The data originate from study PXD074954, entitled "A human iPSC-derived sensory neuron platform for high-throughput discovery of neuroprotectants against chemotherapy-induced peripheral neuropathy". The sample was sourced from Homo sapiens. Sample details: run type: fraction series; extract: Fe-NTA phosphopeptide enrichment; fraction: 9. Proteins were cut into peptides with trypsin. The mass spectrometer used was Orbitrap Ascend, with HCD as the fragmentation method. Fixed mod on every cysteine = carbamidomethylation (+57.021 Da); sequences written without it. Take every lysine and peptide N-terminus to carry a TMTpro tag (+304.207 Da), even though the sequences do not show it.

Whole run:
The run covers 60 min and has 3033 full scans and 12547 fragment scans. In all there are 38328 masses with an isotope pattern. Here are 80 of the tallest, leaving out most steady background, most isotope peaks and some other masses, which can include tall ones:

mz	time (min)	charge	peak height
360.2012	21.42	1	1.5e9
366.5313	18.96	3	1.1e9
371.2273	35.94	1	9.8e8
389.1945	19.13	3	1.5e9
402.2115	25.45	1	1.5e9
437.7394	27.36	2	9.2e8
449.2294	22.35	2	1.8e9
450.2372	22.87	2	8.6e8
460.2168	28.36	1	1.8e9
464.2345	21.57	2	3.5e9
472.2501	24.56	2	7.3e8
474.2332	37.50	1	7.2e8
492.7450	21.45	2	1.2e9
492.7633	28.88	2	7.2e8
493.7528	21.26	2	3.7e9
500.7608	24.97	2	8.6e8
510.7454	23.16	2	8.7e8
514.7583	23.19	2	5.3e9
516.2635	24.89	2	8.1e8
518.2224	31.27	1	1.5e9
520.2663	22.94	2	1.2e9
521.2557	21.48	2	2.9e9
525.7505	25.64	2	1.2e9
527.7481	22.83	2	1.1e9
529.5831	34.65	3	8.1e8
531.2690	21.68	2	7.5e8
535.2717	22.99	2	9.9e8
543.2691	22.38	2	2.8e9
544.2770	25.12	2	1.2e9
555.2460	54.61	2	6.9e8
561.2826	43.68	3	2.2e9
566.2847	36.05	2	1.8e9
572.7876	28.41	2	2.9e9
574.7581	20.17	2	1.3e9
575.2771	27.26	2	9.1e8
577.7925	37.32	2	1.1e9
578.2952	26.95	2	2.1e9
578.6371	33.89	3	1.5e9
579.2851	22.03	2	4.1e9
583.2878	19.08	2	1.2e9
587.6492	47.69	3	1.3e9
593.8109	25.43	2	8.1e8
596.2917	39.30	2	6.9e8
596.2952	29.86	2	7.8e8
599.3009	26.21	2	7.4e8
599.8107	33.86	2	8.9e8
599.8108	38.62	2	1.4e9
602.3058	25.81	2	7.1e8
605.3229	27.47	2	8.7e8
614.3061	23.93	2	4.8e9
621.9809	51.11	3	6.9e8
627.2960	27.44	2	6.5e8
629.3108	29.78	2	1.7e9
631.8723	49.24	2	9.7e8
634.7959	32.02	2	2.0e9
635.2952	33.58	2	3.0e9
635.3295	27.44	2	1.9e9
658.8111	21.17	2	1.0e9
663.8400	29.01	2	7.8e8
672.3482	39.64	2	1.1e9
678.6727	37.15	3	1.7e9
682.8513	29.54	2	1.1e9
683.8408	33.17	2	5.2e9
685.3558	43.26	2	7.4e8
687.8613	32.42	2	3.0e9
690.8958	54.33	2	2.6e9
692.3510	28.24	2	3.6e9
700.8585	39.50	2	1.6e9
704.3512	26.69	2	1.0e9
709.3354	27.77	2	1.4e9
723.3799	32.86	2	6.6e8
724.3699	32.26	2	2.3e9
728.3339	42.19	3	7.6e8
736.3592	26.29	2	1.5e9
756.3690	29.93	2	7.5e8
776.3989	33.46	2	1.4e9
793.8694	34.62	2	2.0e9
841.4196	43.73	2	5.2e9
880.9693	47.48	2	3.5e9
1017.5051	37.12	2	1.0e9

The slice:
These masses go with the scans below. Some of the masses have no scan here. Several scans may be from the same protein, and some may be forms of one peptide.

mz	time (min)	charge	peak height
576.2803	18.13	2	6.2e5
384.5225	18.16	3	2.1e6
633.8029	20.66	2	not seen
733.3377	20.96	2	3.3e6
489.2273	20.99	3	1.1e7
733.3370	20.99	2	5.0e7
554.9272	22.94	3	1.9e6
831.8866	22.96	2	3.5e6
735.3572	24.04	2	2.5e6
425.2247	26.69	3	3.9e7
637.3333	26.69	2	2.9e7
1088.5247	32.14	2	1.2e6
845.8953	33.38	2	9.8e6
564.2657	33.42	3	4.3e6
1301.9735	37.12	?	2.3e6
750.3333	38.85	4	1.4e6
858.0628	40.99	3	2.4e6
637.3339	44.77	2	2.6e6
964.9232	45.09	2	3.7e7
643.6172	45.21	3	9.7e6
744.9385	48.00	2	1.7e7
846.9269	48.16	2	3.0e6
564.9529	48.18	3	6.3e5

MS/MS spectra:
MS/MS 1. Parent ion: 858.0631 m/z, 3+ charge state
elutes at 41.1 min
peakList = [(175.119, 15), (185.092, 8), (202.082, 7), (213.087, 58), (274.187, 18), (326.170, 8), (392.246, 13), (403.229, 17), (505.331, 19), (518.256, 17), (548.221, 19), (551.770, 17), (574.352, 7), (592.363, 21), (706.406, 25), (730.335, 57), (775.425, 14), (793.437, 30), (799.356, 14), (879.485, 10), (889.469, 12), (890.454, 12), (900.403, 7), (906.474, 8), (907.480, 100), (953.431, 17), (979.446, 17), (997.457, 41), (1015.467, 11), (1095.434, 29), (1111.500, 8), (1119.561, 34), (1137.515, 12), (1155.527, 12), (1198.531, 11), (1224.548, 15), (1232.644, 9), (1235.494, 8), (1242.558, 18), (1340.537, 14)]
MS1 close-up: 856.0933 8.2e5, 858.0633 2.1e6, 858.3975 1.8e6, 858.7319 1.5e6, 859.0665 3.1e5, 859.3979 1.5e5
Annotation:
175.119 → y1 +R
274.187 → y2 +V
403.229 → y3 +E
518.256 → y4 +D
730.335 → y6 +PD
1095.434 → y9 +PTS(ph)
548.221 → y9(2+)
1340.537 → y12 +SGT
392.246 → b1 +S
505.331 → b2 +L
592.363 → b3 +S
706.406 → b4 +N
793.437 → b5 +S
907.480 → b6 +N
1119.561 → b8 +PD
1232.644 → b9 +I
799.356 → y7-H3PO4
900.403 → y8-H3PO4
997.457 → y9-H3PO4
1155.527 → y11-H3PO4
1235.494 → y11-H2O
1242.558 → y12-H3PO4
574.352 → b3-H2O
775.425 → b5-H2O
889.469 → b6-H2O
890.454 → b6-NH3
879.485 → a6
185.092 → int. PD-CO
202.082 → int. SN
213.087 → int. PD
326.170 → int. PDI
Shortlist:
1) SLSNSNPDISGTPTS(ph)PDDEVR (almost certain, 98%)

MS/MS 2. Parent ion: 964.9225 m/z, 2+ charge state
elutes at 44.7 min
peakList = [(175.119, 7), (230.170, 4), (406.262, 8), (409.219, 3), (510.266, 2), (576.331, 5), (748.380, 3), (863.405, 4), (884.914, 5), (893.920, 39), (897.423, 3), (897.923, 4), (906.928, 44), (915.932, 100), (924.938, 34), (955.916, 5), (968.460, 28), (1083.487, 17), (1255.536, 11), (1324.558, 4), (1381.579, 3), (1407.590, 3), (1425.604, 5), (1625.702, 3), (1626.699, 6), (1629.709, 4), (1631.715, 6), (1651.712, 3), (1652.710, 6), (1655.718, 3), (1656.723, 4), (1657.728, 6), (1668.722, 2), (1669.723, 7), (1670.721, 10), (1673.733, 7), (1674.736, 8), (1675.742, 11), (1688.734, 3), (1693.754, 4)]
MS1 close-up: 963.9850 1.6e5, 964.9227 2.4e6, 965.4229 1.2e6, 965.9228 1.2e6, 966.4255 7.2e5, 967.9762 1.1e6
Annotation:
175.119 → y1 +R
409.219 → y3 +SF
510.266 → y4 +T
897.423 → y7 +CNL
968.460 → y8 +A
1083.487 → y9 +D
1255.536 → y11 +GD
406.262 → b1 +T
1324.558 → y12-H3PO4
1425.604 → y13-H3PO4
576.331 → b3-H3PO4
748.380 → b5-H3PO4
863.405 → b6-H3PO4
915.932 → precursor-H3PO4(2+)
955.916 → precursor-H2O(2+)
Shortlist:
1) TTS(ph)GDDACNLTSFR (highly likely, 90%)
2) TT(ph)SGDDACNLTSFR (less likely, 10%)
Positional isomers that this scan does not fully resolve.

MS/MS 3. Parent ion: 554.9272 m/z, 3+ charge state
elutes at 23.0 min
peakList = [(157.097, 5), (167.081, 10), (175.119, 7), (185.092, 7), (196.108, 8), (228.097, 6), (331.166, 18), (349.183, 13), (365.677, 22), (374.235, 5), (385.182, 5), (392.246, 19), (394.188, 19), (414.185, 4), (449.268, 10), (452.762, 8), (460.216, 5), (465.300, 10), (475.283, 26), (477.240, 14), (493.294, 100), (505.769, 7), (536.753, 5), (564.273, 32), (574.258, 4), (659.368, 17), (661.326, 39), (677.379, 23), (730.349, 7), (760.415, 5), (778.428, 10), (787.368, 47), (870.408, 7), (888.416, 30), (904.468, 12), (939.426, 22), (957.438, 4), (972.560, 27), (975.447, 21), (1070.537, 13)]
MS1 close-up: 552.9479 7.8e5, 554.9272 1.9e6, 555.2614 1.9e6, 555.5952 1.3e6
Annotation:
175.119 → y1 +R
349.183 → y3 +SS
477.240 → y4 +Q
564.273 → y5 +S
661.326 → y6 +P
331.166 → y6(2+)
392.246 → b1 +S
493.294 → b2 +T
677.379 → b4 +PS
778.428 → b5 +T
460.216 → y4-NH3
730.349 → y7-H3PO4
365.677 → y7-H3PO4(2+)
787.368 → y8-H3PO4
394.188 → y8-H3PO4(2+)
888.416 → y9-H3PO4
975.447 → y10-H3PO4
536.753 → y11-H3PO4(2+)
475.283 → b2-H2O
659.368 → b4-H2O
760.415 → b5-H2O
904.468 → b7-H3PO4
465.300 → a2
157.097 → int. PS-CO
167.081 → int. PS-H2O
185.092 → int. PS
Shortlist:
1) STPSTGS(ph)PSQSSR (almost certain, 99%)

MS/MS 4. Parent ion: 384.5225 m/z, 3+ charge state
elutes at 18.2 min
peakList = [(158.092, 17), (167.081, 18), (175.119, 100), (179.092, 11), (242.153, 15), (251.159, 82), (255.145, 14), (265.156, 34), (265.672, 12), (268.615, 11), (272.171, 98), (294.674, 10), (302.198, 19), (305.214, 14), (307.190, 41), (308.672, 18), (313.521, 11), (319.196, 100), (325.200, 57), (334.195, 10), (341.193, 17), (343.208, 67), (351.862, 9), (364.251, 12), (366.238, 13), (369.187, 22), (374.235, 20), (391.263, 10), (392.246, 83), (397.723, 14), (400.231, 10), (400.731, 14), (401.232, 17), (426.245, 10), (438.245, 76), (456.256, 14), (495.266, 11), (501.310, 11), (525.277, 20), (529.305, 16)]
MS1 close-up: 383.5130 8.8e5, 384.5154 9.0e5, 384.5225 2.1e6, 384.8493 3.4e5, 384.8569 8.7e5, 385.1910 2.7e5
Annotation:
175.119 → y1 +R
272.171 → y2 +P
268.615 → y4(2+) +PS(ph)
392.246 → b1 +S
529.305 → b2 +H
265.156 → b2(2+)
308.672 → b3(2+) +S
158.092 → y1-NH3
255.145 → y2-NH3
341.193 → y3-H3PO4
438.245 → y4-H3PO4
525.277 → y5-H3PO4
364.251 → a1
501.310 → a2
351.862 → precursor-H3PO4(3+)
305.214 → intact tag
Shortlist:
1) SHSPS(ph)PR (highly likely, 95%)
2) SHS(ph)PSPR (less likely, 5%)
Positional isomers that this scan does not fully resolve.

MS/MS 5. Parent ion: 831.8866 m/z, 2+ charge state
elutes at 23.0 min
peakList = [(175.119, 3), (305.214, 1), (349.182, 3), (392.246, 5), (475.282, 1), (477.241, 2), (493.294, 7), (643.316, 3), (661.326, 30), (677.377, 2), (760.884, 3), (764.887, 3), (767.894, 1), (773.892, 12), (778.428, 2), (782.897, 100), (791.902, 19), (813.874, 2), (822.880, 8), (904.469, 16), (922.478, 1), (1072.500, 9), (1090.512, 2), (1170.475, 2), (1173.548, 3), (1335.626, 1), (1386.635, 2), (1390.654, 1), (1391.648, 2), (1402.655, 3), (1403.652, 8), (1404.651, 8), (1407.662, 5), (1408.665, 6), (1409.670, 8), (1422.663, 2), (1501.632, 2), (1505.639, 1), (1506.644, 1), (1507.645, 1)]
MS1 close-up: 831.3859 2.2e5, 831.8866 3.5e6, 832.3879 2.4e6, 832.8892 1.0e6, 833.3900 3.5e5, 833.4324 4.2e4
The same neutral mass as scan 3, at another charge and at about the same time. Recurring here: scan 3's b1, b2, b4, b5, y1, y3, y4 and y6.
Annotation:
175.119 → y1 +R
349.182 → y3 +SS
477.241 → y4 +Q
661.326 → y6 +PS
1170.475 → y11
392.246 → b1 +S
493.294 → b2 +T
677.377 → b4 +PS
778.428 → b5 +T
643.316 → y6-H2O
1072.500 → y11-H3PO4
1173.548 → y12-H3PO4
475.282 → b2-H2O
904.469 → b7-H3PO4
782.897 → precursor-H3PO4(2+)
822.880 → precursor-H2O(2+)
305.214 → intact tag
Shortlist:
1) STPSTGS(ph)PSQSSR (highly likely, 95%)

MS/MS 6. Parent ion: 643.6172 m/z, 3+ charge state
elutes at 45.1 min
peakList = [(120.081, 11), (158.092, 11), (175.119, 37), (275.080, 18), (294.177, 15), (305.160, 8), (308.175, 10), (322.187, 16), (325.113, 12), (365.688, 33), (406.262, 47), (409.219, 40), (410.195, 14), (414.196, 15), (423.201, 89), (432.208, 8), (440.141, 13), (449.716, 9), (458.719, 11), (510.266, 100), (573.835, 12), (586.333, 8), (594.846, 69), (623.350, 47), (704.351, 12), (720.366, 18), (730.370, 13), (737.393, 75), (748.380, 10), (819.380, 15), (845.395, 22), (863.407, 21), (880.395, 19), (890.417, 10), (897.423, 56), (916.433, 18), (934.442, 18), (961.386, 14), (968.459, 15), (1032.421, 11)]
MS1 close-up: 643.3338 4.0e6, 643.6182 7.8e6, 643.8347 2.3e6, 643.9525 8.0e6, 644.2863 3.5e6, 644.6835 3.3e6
Same neutral mass as scan 2, in a different charge state and at about the same time. Shared peaks include scan 2's b1, y1, y3, y4, y7 and y8.
Annotation:
175.119 → y1 +R
322.187 → y2 +F
409.219 → y3 +S
510.266 → y4 +T
623.350 → y5 +L
737.393 → y6 +N
897.423 → y7 +C
968.459 → y8 +A
406.262 → b1 +T
961.386 → b6
1032.421 → b7 +A
158.092 → y1-NH3
305.160 → y2-NH3
720.366 → y6-NH3
880.395 → y7-NH3
748.380 → b5-H3PO4
863.407 → b6-H3PO4
934.442 → b7-H3PO4
275.080 → int. CN
120.081 → imm F
Shortlist:
1) TTS(ph)GDDACNLTSFR (more likely than not, 70%)
2) TT(ph)SGDDACNLTSFR (less likely, 25%)
Positional isomers that this scan does not fully resolve.

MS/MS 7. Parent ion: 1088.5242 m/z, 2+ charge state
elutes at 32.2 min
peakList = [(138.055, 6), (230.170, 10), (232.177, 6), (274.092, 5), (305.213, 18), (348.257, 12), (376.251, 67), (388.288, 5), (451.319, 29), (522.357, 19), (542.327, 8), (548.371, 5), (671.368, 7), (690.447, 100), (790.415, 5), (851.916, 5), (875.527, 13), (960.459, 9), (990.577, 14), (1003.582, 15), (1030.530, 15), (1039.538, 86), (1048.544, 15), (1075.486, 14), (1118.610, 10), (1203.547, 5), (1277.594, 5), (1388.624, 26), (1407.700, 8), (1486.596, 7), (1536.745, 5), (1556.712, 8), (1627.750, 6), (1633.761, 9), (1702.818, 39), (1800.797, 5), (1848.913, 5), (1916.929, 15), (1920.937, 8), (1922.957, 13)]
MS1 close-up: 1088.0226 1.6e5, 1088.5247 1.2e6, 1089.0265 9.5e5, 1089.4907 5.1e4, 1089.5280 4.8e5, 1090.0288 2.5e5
Annotation:
451.319 → y1 +K
522.357 → y2 +A
690.447 → y4 +PA
875.527 → y6 +GQ
1003.582 → y7 +Q
1118.610 → y8 +D
1407.700 → y11 +SSD
1536.745 → y12 +E
1800.797 → y14 +PS(ph)
376.251 → b1 +A
1486.596 → b11
1702.818 → y14-H3PO4
851.916 → y14-H3PO4(2+)
542.327 → b3-H3PO4
671.368 → b4-H3PO4
960.459 → b7-H3PO4
1075.486 → b8-H3PO4
1203.547 → b9-H3PO4
1388.624 → b11-H3PO4
1556.712 → b13-H3PO4
1627.750 → b14-H3PO4
348.257 → a1
1039.538 → precursor-H3PO4(2+)
305.213 → intact tag
Shortlist:
1) APS(ph)ESSDDQGQPAAK (almost certain, 99%)

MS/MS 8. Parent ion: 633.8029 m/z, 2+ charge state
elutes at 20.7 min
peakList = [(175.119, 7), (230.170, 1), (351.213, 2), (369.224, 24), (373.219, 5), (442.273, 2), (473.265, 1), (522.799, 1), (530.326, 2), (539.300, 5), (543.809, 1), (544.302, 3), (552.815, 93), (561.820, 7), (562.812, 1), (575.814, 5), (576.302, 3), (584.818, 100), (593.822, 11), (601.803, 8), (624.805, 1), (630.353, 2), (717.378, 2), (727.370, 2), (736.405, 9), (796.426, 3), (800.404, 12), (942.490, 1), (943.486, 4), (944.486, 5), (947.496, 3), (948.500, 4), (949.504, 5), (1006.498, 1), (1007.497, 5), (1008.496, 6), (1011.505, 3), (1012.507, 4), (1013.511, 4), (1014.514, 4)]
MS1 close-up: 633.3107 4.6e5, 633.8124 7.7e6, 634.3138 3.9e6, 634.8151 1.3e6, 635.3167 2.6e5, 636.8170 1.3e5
Annotation:
175.119 → y1 +R
369.224 → y3 +PP
351.213 → y3-H2O
717.378 → y7-H3PO4
530.326 → b3-CH4SO
576.302 → b3-H2O
800.404 → b5-H3PO4
584.818 → precursor-H3PO4(2+)
601.803 → precursor-CH4SO(2+)
624.805 → precursor-H2O(2+)
Shortlist:
1) M(ox)AAHS(ph)PPR (highly likely, 90%)

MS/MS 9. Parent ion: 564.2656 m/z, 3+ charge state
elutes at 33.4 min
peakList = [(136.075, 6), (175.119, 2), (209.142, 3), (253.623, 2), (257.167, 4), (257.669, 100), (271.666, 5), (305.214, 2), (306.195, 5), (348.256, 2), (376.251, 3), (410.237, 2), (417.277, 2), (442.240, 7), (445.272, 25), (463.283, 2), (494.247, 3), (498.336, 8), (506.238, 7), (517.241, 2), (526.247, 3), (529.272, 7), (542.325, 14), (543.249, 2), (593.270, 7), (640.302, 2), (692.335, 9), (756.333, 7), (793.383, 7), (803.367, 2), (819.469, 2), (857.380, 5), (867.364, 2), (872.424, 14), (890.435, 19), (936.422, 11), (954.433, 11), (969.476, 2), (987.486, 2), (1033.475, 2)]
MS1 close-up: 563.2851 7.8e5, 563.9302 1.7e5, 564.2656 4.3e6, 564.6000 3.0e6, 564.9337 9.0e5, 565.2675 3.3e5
Annotation:
175.119 → y1 +R
506.238 → y4 +PSM(ox)
253.623 → y4(2+)
593.270 → y5 +S
756.333 → y6 +Y
857.380 → y7 +T
954.433 → y8 +P
526.247 → y9(2+) +P
376.251 → b1 +A
543.249 → b2 +S(ph)
640.302 → b3 +P
442.240 → y4-CH4SO
529.272 → y5-CH4SO
692.335 → y6-CH4SO
793.383 → y7-CH4SO
890.435 → y8-CH4SO
936.422 → y8-H2O
987.486 → y9-CH4SO
1033.475 → y9-H2O
494.247 → y9-CH4SO(2+)
517.241 → y9-H2O(2+)
445.272 → b2-H3PO4
542.325 → b3-H3PO4
348.256 → a1
136.075 → imm Y
305.214 → intact tag
Shortlist:
1) AS(ph)PPPTYSPSM(ox)R (almost certain, 99%)

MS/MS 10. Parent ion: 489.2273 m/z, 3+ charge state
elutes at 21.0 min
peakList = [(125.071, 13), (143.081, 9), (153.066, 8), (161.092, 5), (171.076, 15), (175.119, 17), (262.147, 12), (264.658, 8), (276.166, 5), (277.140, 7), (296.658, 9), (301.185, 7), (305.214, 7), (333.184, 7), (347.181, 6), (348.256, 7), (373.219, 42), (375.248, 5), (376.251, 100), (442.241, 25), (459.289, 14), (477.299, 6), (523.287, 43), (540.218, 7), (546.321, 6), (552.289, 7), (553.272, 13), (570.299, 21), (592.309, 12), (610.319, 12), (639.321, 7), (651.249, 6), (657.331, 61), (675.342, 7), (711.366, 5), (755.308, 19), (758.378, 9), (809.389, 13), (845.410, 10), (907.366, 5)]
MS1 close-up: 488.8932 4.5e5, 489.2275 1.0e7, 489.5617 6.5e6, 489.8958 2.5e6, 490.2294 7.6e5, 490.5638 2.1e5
Annotation:
175.119 → y1 +R
276.166 → y2 +T
373.219 → y3 +P
540.218 → y4 +S(ph)
755.308 → y6 +SQ
376.251 → b1 +A
523.287 → b2 +M(ox)
610.319 → b3 +S
711.366 → b4 +T
442.241 → y4-H3PO4
570.299 → y5-H3PO4
651.249 → y5-NH3
657.331 → y6-H3PO4
758.378 → y7-H3PO4
845.410 → y8-H3PO4
459.289 → b2-CH4SO
546.321 → b3-CH4SO
592.309 → b3-H2O
348.256 → a1
305.214 → intact tag
Shortlist:
1) AM(ox)STSQS(ph)PTR (almost certain, 99%)

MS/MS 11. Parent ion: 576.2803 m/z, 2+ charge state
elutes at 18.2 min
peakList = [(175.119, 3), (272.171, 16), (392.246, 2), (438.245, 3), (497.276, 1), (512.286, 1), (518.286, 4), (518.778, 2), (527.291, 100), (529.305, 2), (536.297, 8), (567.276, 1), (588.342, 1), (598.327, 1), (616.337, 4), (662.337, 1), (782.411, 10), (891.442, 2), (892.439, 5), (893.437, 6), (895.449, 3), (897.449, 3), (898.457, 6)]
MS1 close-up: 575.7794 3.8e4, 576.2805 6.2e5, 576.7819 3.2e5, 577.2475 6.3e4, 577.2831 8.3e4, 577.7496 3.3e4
Same neutral mass as scan 4, at another charge and at about the same time. Shared peaks include that scan's b1, b2, y1 and y2.
Annotation:
175.119 → y1 +R
272.171 → y2 +P
392.246 → b1 +S
529.305 → b2 +H
616.337 → b3 +S
438.245 → y4-H3PO4
662.337 → y6-H3PO4
598.327 → b3-H2O
782.411 → b5-H3PO4
588.342 → a3
527.291 → precursor-H3PO4(2+)
567.276 → precursor-H2O(2+)
Shortlist:
1) SHSPS(ph)PR (almost certain, 99%)

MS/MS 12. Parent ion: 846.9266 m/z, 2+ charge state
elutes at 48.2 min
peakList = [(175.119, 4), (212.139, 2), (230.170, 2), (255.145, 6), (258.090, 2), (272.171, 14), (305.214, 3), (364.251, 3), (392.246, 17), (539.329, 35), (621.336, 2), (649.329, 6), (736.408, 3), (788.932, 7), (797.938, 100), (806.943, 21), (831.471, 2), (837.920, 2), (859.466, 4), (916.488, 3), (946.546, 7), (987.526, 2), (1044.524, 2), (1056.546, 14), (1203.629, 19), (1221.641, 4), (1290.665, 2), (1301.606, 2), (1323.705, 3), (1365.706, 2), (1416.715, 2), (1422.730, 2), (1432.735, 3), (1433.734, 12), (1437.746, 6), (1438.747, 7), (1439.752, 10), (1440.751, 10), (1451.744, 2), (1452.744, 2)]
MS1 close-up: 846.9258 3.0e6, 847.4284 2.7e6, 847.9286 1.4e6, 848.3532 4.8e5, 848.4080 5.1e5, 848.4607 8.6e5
Annotation:
175.119 → y1 +R
272.171 → y2 +P
539.329 → y5 +PGL
1044.524 → y10
1301.606 → y12 +PC
392.246 → b1 +S
649.329 → b3 +PC
859.466 → b5 +PL
916.488 → b6 +G
987.526 → b7 +A
255.145 → y2-NH3
736.408 → y8-H3PO4
946.546 → y10-H3PO4
1203.629 → y12-H3PO4
1056.546 → b8-H3PO4
1323.705 → b11-H3PO4
364.251 → a1
621.336 → a3
831.471 → a5
797.938 → precursor-H3PO4(2+)
837.920 → precursor-H2O(2+)
258.090 → int. PC
305.214 → intact tag
Shortlist:
1) SPCPLGAS(ph)PGLPR (almost certain, 99%)

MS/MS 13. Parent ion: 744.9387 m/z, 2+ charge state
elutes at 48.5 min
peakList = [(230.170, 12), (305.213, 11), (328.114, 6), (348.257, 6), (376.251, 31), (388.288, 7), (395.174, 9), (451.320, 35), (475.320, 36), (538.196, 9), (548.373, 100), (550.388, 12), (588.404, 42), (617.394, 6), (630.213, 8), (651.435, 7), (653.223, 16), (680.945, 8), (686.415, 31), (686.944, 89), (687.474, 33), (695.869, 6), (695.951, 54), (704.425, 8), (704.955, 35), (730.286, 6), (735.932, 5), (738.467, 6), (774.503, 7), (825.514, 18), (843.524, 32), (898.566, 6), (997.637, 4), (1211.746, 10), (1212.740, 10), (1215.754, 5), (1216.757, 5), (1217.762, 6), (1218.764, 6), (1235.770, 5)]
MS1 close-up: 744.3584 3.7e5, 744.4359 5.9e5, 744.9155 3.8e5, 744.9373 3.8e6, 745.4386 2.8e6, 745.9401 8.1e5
Annotation:
451.320 → y1 +K
548.373 → y2 +P
376.251 → b1 +A
475.320 → b2 +V
588.404 → b3 +I
687.474 → b4 +V
774.503 → b5 +S
617.394 → y3-H3PO4
704.425 → y4-H3PO4
843.524 → b6-H3PO4
348.257 → a1
695.951 → precursor-H3PO4(2+)
735.932 → precursor-H2O(2+)
305.213 → intact tag
Shortlist:
1) AVIVSS(ph)PK (almost certain, 98%)

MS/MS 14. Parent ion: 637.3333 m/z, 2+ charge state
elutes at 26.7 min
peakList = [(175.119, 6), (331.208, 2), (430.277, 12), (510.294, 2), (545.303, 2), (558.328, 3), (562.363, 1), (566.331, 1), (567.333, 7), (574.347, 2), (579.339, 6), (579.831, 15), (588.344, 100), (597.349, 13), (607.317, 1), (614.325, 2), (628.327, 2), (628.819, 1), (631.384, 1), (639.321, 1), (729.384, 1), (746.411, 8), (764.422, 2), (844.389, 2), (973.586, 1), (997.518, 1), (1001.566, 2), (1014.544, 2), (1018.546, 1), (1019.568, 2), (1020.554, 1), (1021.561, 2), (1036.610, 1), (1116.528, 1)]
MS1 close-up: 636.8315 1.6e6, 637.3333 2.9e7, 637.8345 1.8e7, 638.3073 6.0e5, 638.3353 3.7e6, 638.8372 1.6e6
Annotation:
175.119 → y1 +R
331.208 → y3 +GV
430.277 → y4 +V
545.303 → y5 +D
562.363 → b2 +TR
844.389 → b4 +S(ph)D
614.325 → y6-H3PO4
631.384 → b3-H3PO4
746.411 → b4-H3PO4
1001.566 → b7-H3PO4
588.344 → precursor-H3PO4(2+)
628.327 → precursor-H2O(2+)
628.819 → precursor-NH3(2+)
Shortlist:
1) TRS(ph)DVGVR (almost certain, 98%)

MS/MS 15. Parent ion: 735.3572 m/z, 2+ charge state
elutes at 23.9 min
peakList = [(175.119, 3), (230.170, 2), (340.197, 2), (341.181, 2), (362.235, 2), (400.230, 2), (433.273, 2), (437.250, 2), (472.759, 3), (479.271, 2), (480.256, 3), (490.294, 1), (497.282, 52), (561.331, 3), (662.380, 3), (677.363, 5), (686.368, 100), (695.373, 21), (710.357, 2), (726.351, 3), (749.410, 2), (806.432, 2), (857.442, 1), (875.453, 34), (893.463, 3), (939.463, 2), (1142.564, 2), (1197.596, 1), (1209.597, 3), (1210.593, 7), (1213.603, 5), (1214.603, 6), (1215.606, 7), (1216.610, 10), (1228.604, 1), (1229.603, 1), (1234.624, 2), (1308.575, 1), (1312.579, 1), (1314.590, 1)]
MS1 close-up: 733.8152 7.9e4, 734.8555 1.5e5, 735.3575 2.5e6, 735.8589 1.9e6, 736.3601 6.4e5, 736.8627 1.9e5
Annotation:
175.119 → y1 +R
400.230 → y4 +PAG
497.282 → y5 +P
362.235 → b1 +G
433.273 → b2 +A
490.294 → b3 +G
561.331 → b4 +A
662.380 → b5 +T
749.410 → b6 +S
806.432 → b7 +G
480.256 → y5-NH3
710.357 → y8-H3PO4
939.463 → y11-H3PO4
875.453 → b8-H3PO4
686.368 → precursor-H3PO4(2+)
726.351 → precursor-H2O(2+)
Shortlist:
1) GAGATSGS(ph)PPAGR (almost certain, 99%)

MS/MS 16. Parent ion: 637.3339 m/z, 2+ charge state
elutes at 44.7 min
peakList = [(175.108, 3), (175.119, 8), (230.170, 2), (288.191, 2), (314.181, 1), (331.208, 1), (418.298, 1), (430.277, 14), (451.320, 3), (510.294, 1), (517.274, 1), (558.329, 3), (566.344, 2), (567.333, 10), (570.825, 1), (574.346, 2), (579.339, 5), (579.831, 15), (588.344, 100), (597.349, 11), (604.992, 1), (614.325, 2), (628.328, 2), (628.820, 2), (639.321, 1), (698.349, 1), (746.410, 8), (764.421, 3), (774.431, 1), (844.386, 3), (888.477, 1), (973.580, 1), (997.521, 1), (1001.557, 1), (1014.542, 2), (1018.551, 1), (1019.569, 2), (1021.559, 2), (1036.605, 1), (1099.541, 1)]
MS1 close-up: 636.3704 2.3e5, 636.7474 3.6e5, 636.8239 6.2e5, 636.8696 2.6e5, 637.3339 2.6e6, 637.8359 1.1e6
The same precursor as scan 14, but 18 min later. The peaks in common include scan 14's b4, y1, y3 and y4.
Annotation:
175.119 → y1 +R
331.208 → y3 +GV
430.277 → y4 +V
844.386 → b4
1099.541 → b7 +VGV
314.181 → y3-NH3
614.325 → y6-H3PO4
746.410 → b4-H3PO4
588.344 → precursor-H3PO4(2+)
628.328 → precursor-H2O(2+)
628.820 → precursor-NH3(2+)
Shortlist:
1) TRS(ph)DVGVR (more likely than not, 75%)
2) T(ph)RSDVGVR (less likely, 25%)
Positional isomers that this scan does not fully resolve.

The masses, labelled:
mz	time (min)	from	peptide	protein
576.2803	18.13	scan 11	SHSPS(ph)PR	ZNF638
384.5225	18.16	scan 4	SHSPS(ph)PR (site uncertain)	ZNF638
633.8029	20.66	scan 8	M(ox)AAHS(ph)PPR	TTYH2
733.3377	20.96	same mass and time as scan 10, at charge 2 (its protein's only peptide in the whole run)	AM(ox)STSQS(ph)PTR	ZKSCAN8 (rests on one peptide)
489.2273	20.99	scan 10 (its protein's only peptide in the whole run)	AM(ox)STSQS(ph)PTR	ZKSCAN8 (rests on one peptide)
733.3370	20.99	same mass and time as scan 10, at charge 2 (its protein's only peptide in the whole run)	AM(ox)STSQS(ph)PTR	ZKSCAN8 (rests on one peptide)
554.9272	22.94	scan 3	STPSTGS(ph)PSQSSR	IGSF9B
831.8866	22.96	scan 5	STPSTGS(ph)PSQSSR	IGSF9B
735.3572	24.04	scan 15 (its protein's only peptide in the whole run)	GAGATSGS(ph)PPAGR	MGMT (rests on one peptide)
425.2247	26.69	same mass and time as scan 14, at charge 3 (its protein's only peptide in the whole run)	TRS(ph)DVGVR	RASSF2 (rests on one peptide)
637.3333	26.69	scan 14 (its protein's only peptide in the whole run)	TRS(ph)DVGVR	RASSF2 (rests on one peptide)
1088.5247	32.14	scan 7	APS(ph)ESSDDQGQPAAK	IGSF9B
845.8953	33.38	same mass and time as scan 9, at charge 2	AS(ph)PPPTYSPSM(ox)R	TTYH2
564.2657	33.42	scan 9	AS(ph)PPPTYSPSM(ox)R	TTYH2
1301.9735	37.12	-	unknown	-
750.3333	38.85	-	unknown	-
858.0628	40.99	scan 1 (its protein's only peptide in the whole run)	SLSNSNPDISGTPTS(ph)PDDEVR	DOCK7 (rests on one peptide)
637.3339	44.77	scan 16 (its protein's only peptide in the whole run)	TRS(ph)DVGVR (site uncertain)	RASSF2 (rests on one peptide)
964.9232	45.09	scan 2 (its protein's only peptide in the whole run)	TTS(ph)GDDACNLTSFR (site uncertain)	DOCK7 (rests on one peptide)
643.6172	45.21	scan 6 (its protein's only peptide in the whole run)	TTS(ph)GDDACNLTSFR (site uncertain)	DOCK7 (rests on one peptide)
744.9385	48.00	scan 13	AVIVSS(ph)PK	ZNF638
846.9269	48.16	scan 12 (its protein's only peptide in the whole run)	SPCPLGAS(ph)PGLPR	IGDCC4 (rests on one peptide)
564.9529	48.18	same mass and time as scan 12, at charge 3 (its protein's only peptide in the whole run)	SPCPLGAS(ph)PGLPR	IGDCC4 (rests on one peptide)

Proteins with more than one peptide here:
- Scans 1, 2 and 6: 2 peptides of Dedicator of cytokinesis protein 7 (DOCK7, Q96N67). These scans cover residues 450-463 and 896-916 of its 2140 residues.
- Scans 3, 5 and 7: 2 peptides of Protein turtle homolog B (IGSF9B, Q9UPX0). These scans cover residues 792-806 and 1251-1263 of its 1349 residues.
- Scans 4, 11 and 13: 2 peptides of Zinc finger protein 638 (ZNF638, Q14966). These scans cover residues 488-494 and 1396-1403 of its 1978 residues.
- Scans 8 and 9: 2 peptides of Protein tweety homolog 2 (TTYH2, Q9BSA4). These scans cover residues 440-447 and 503-514 of its 534 residues.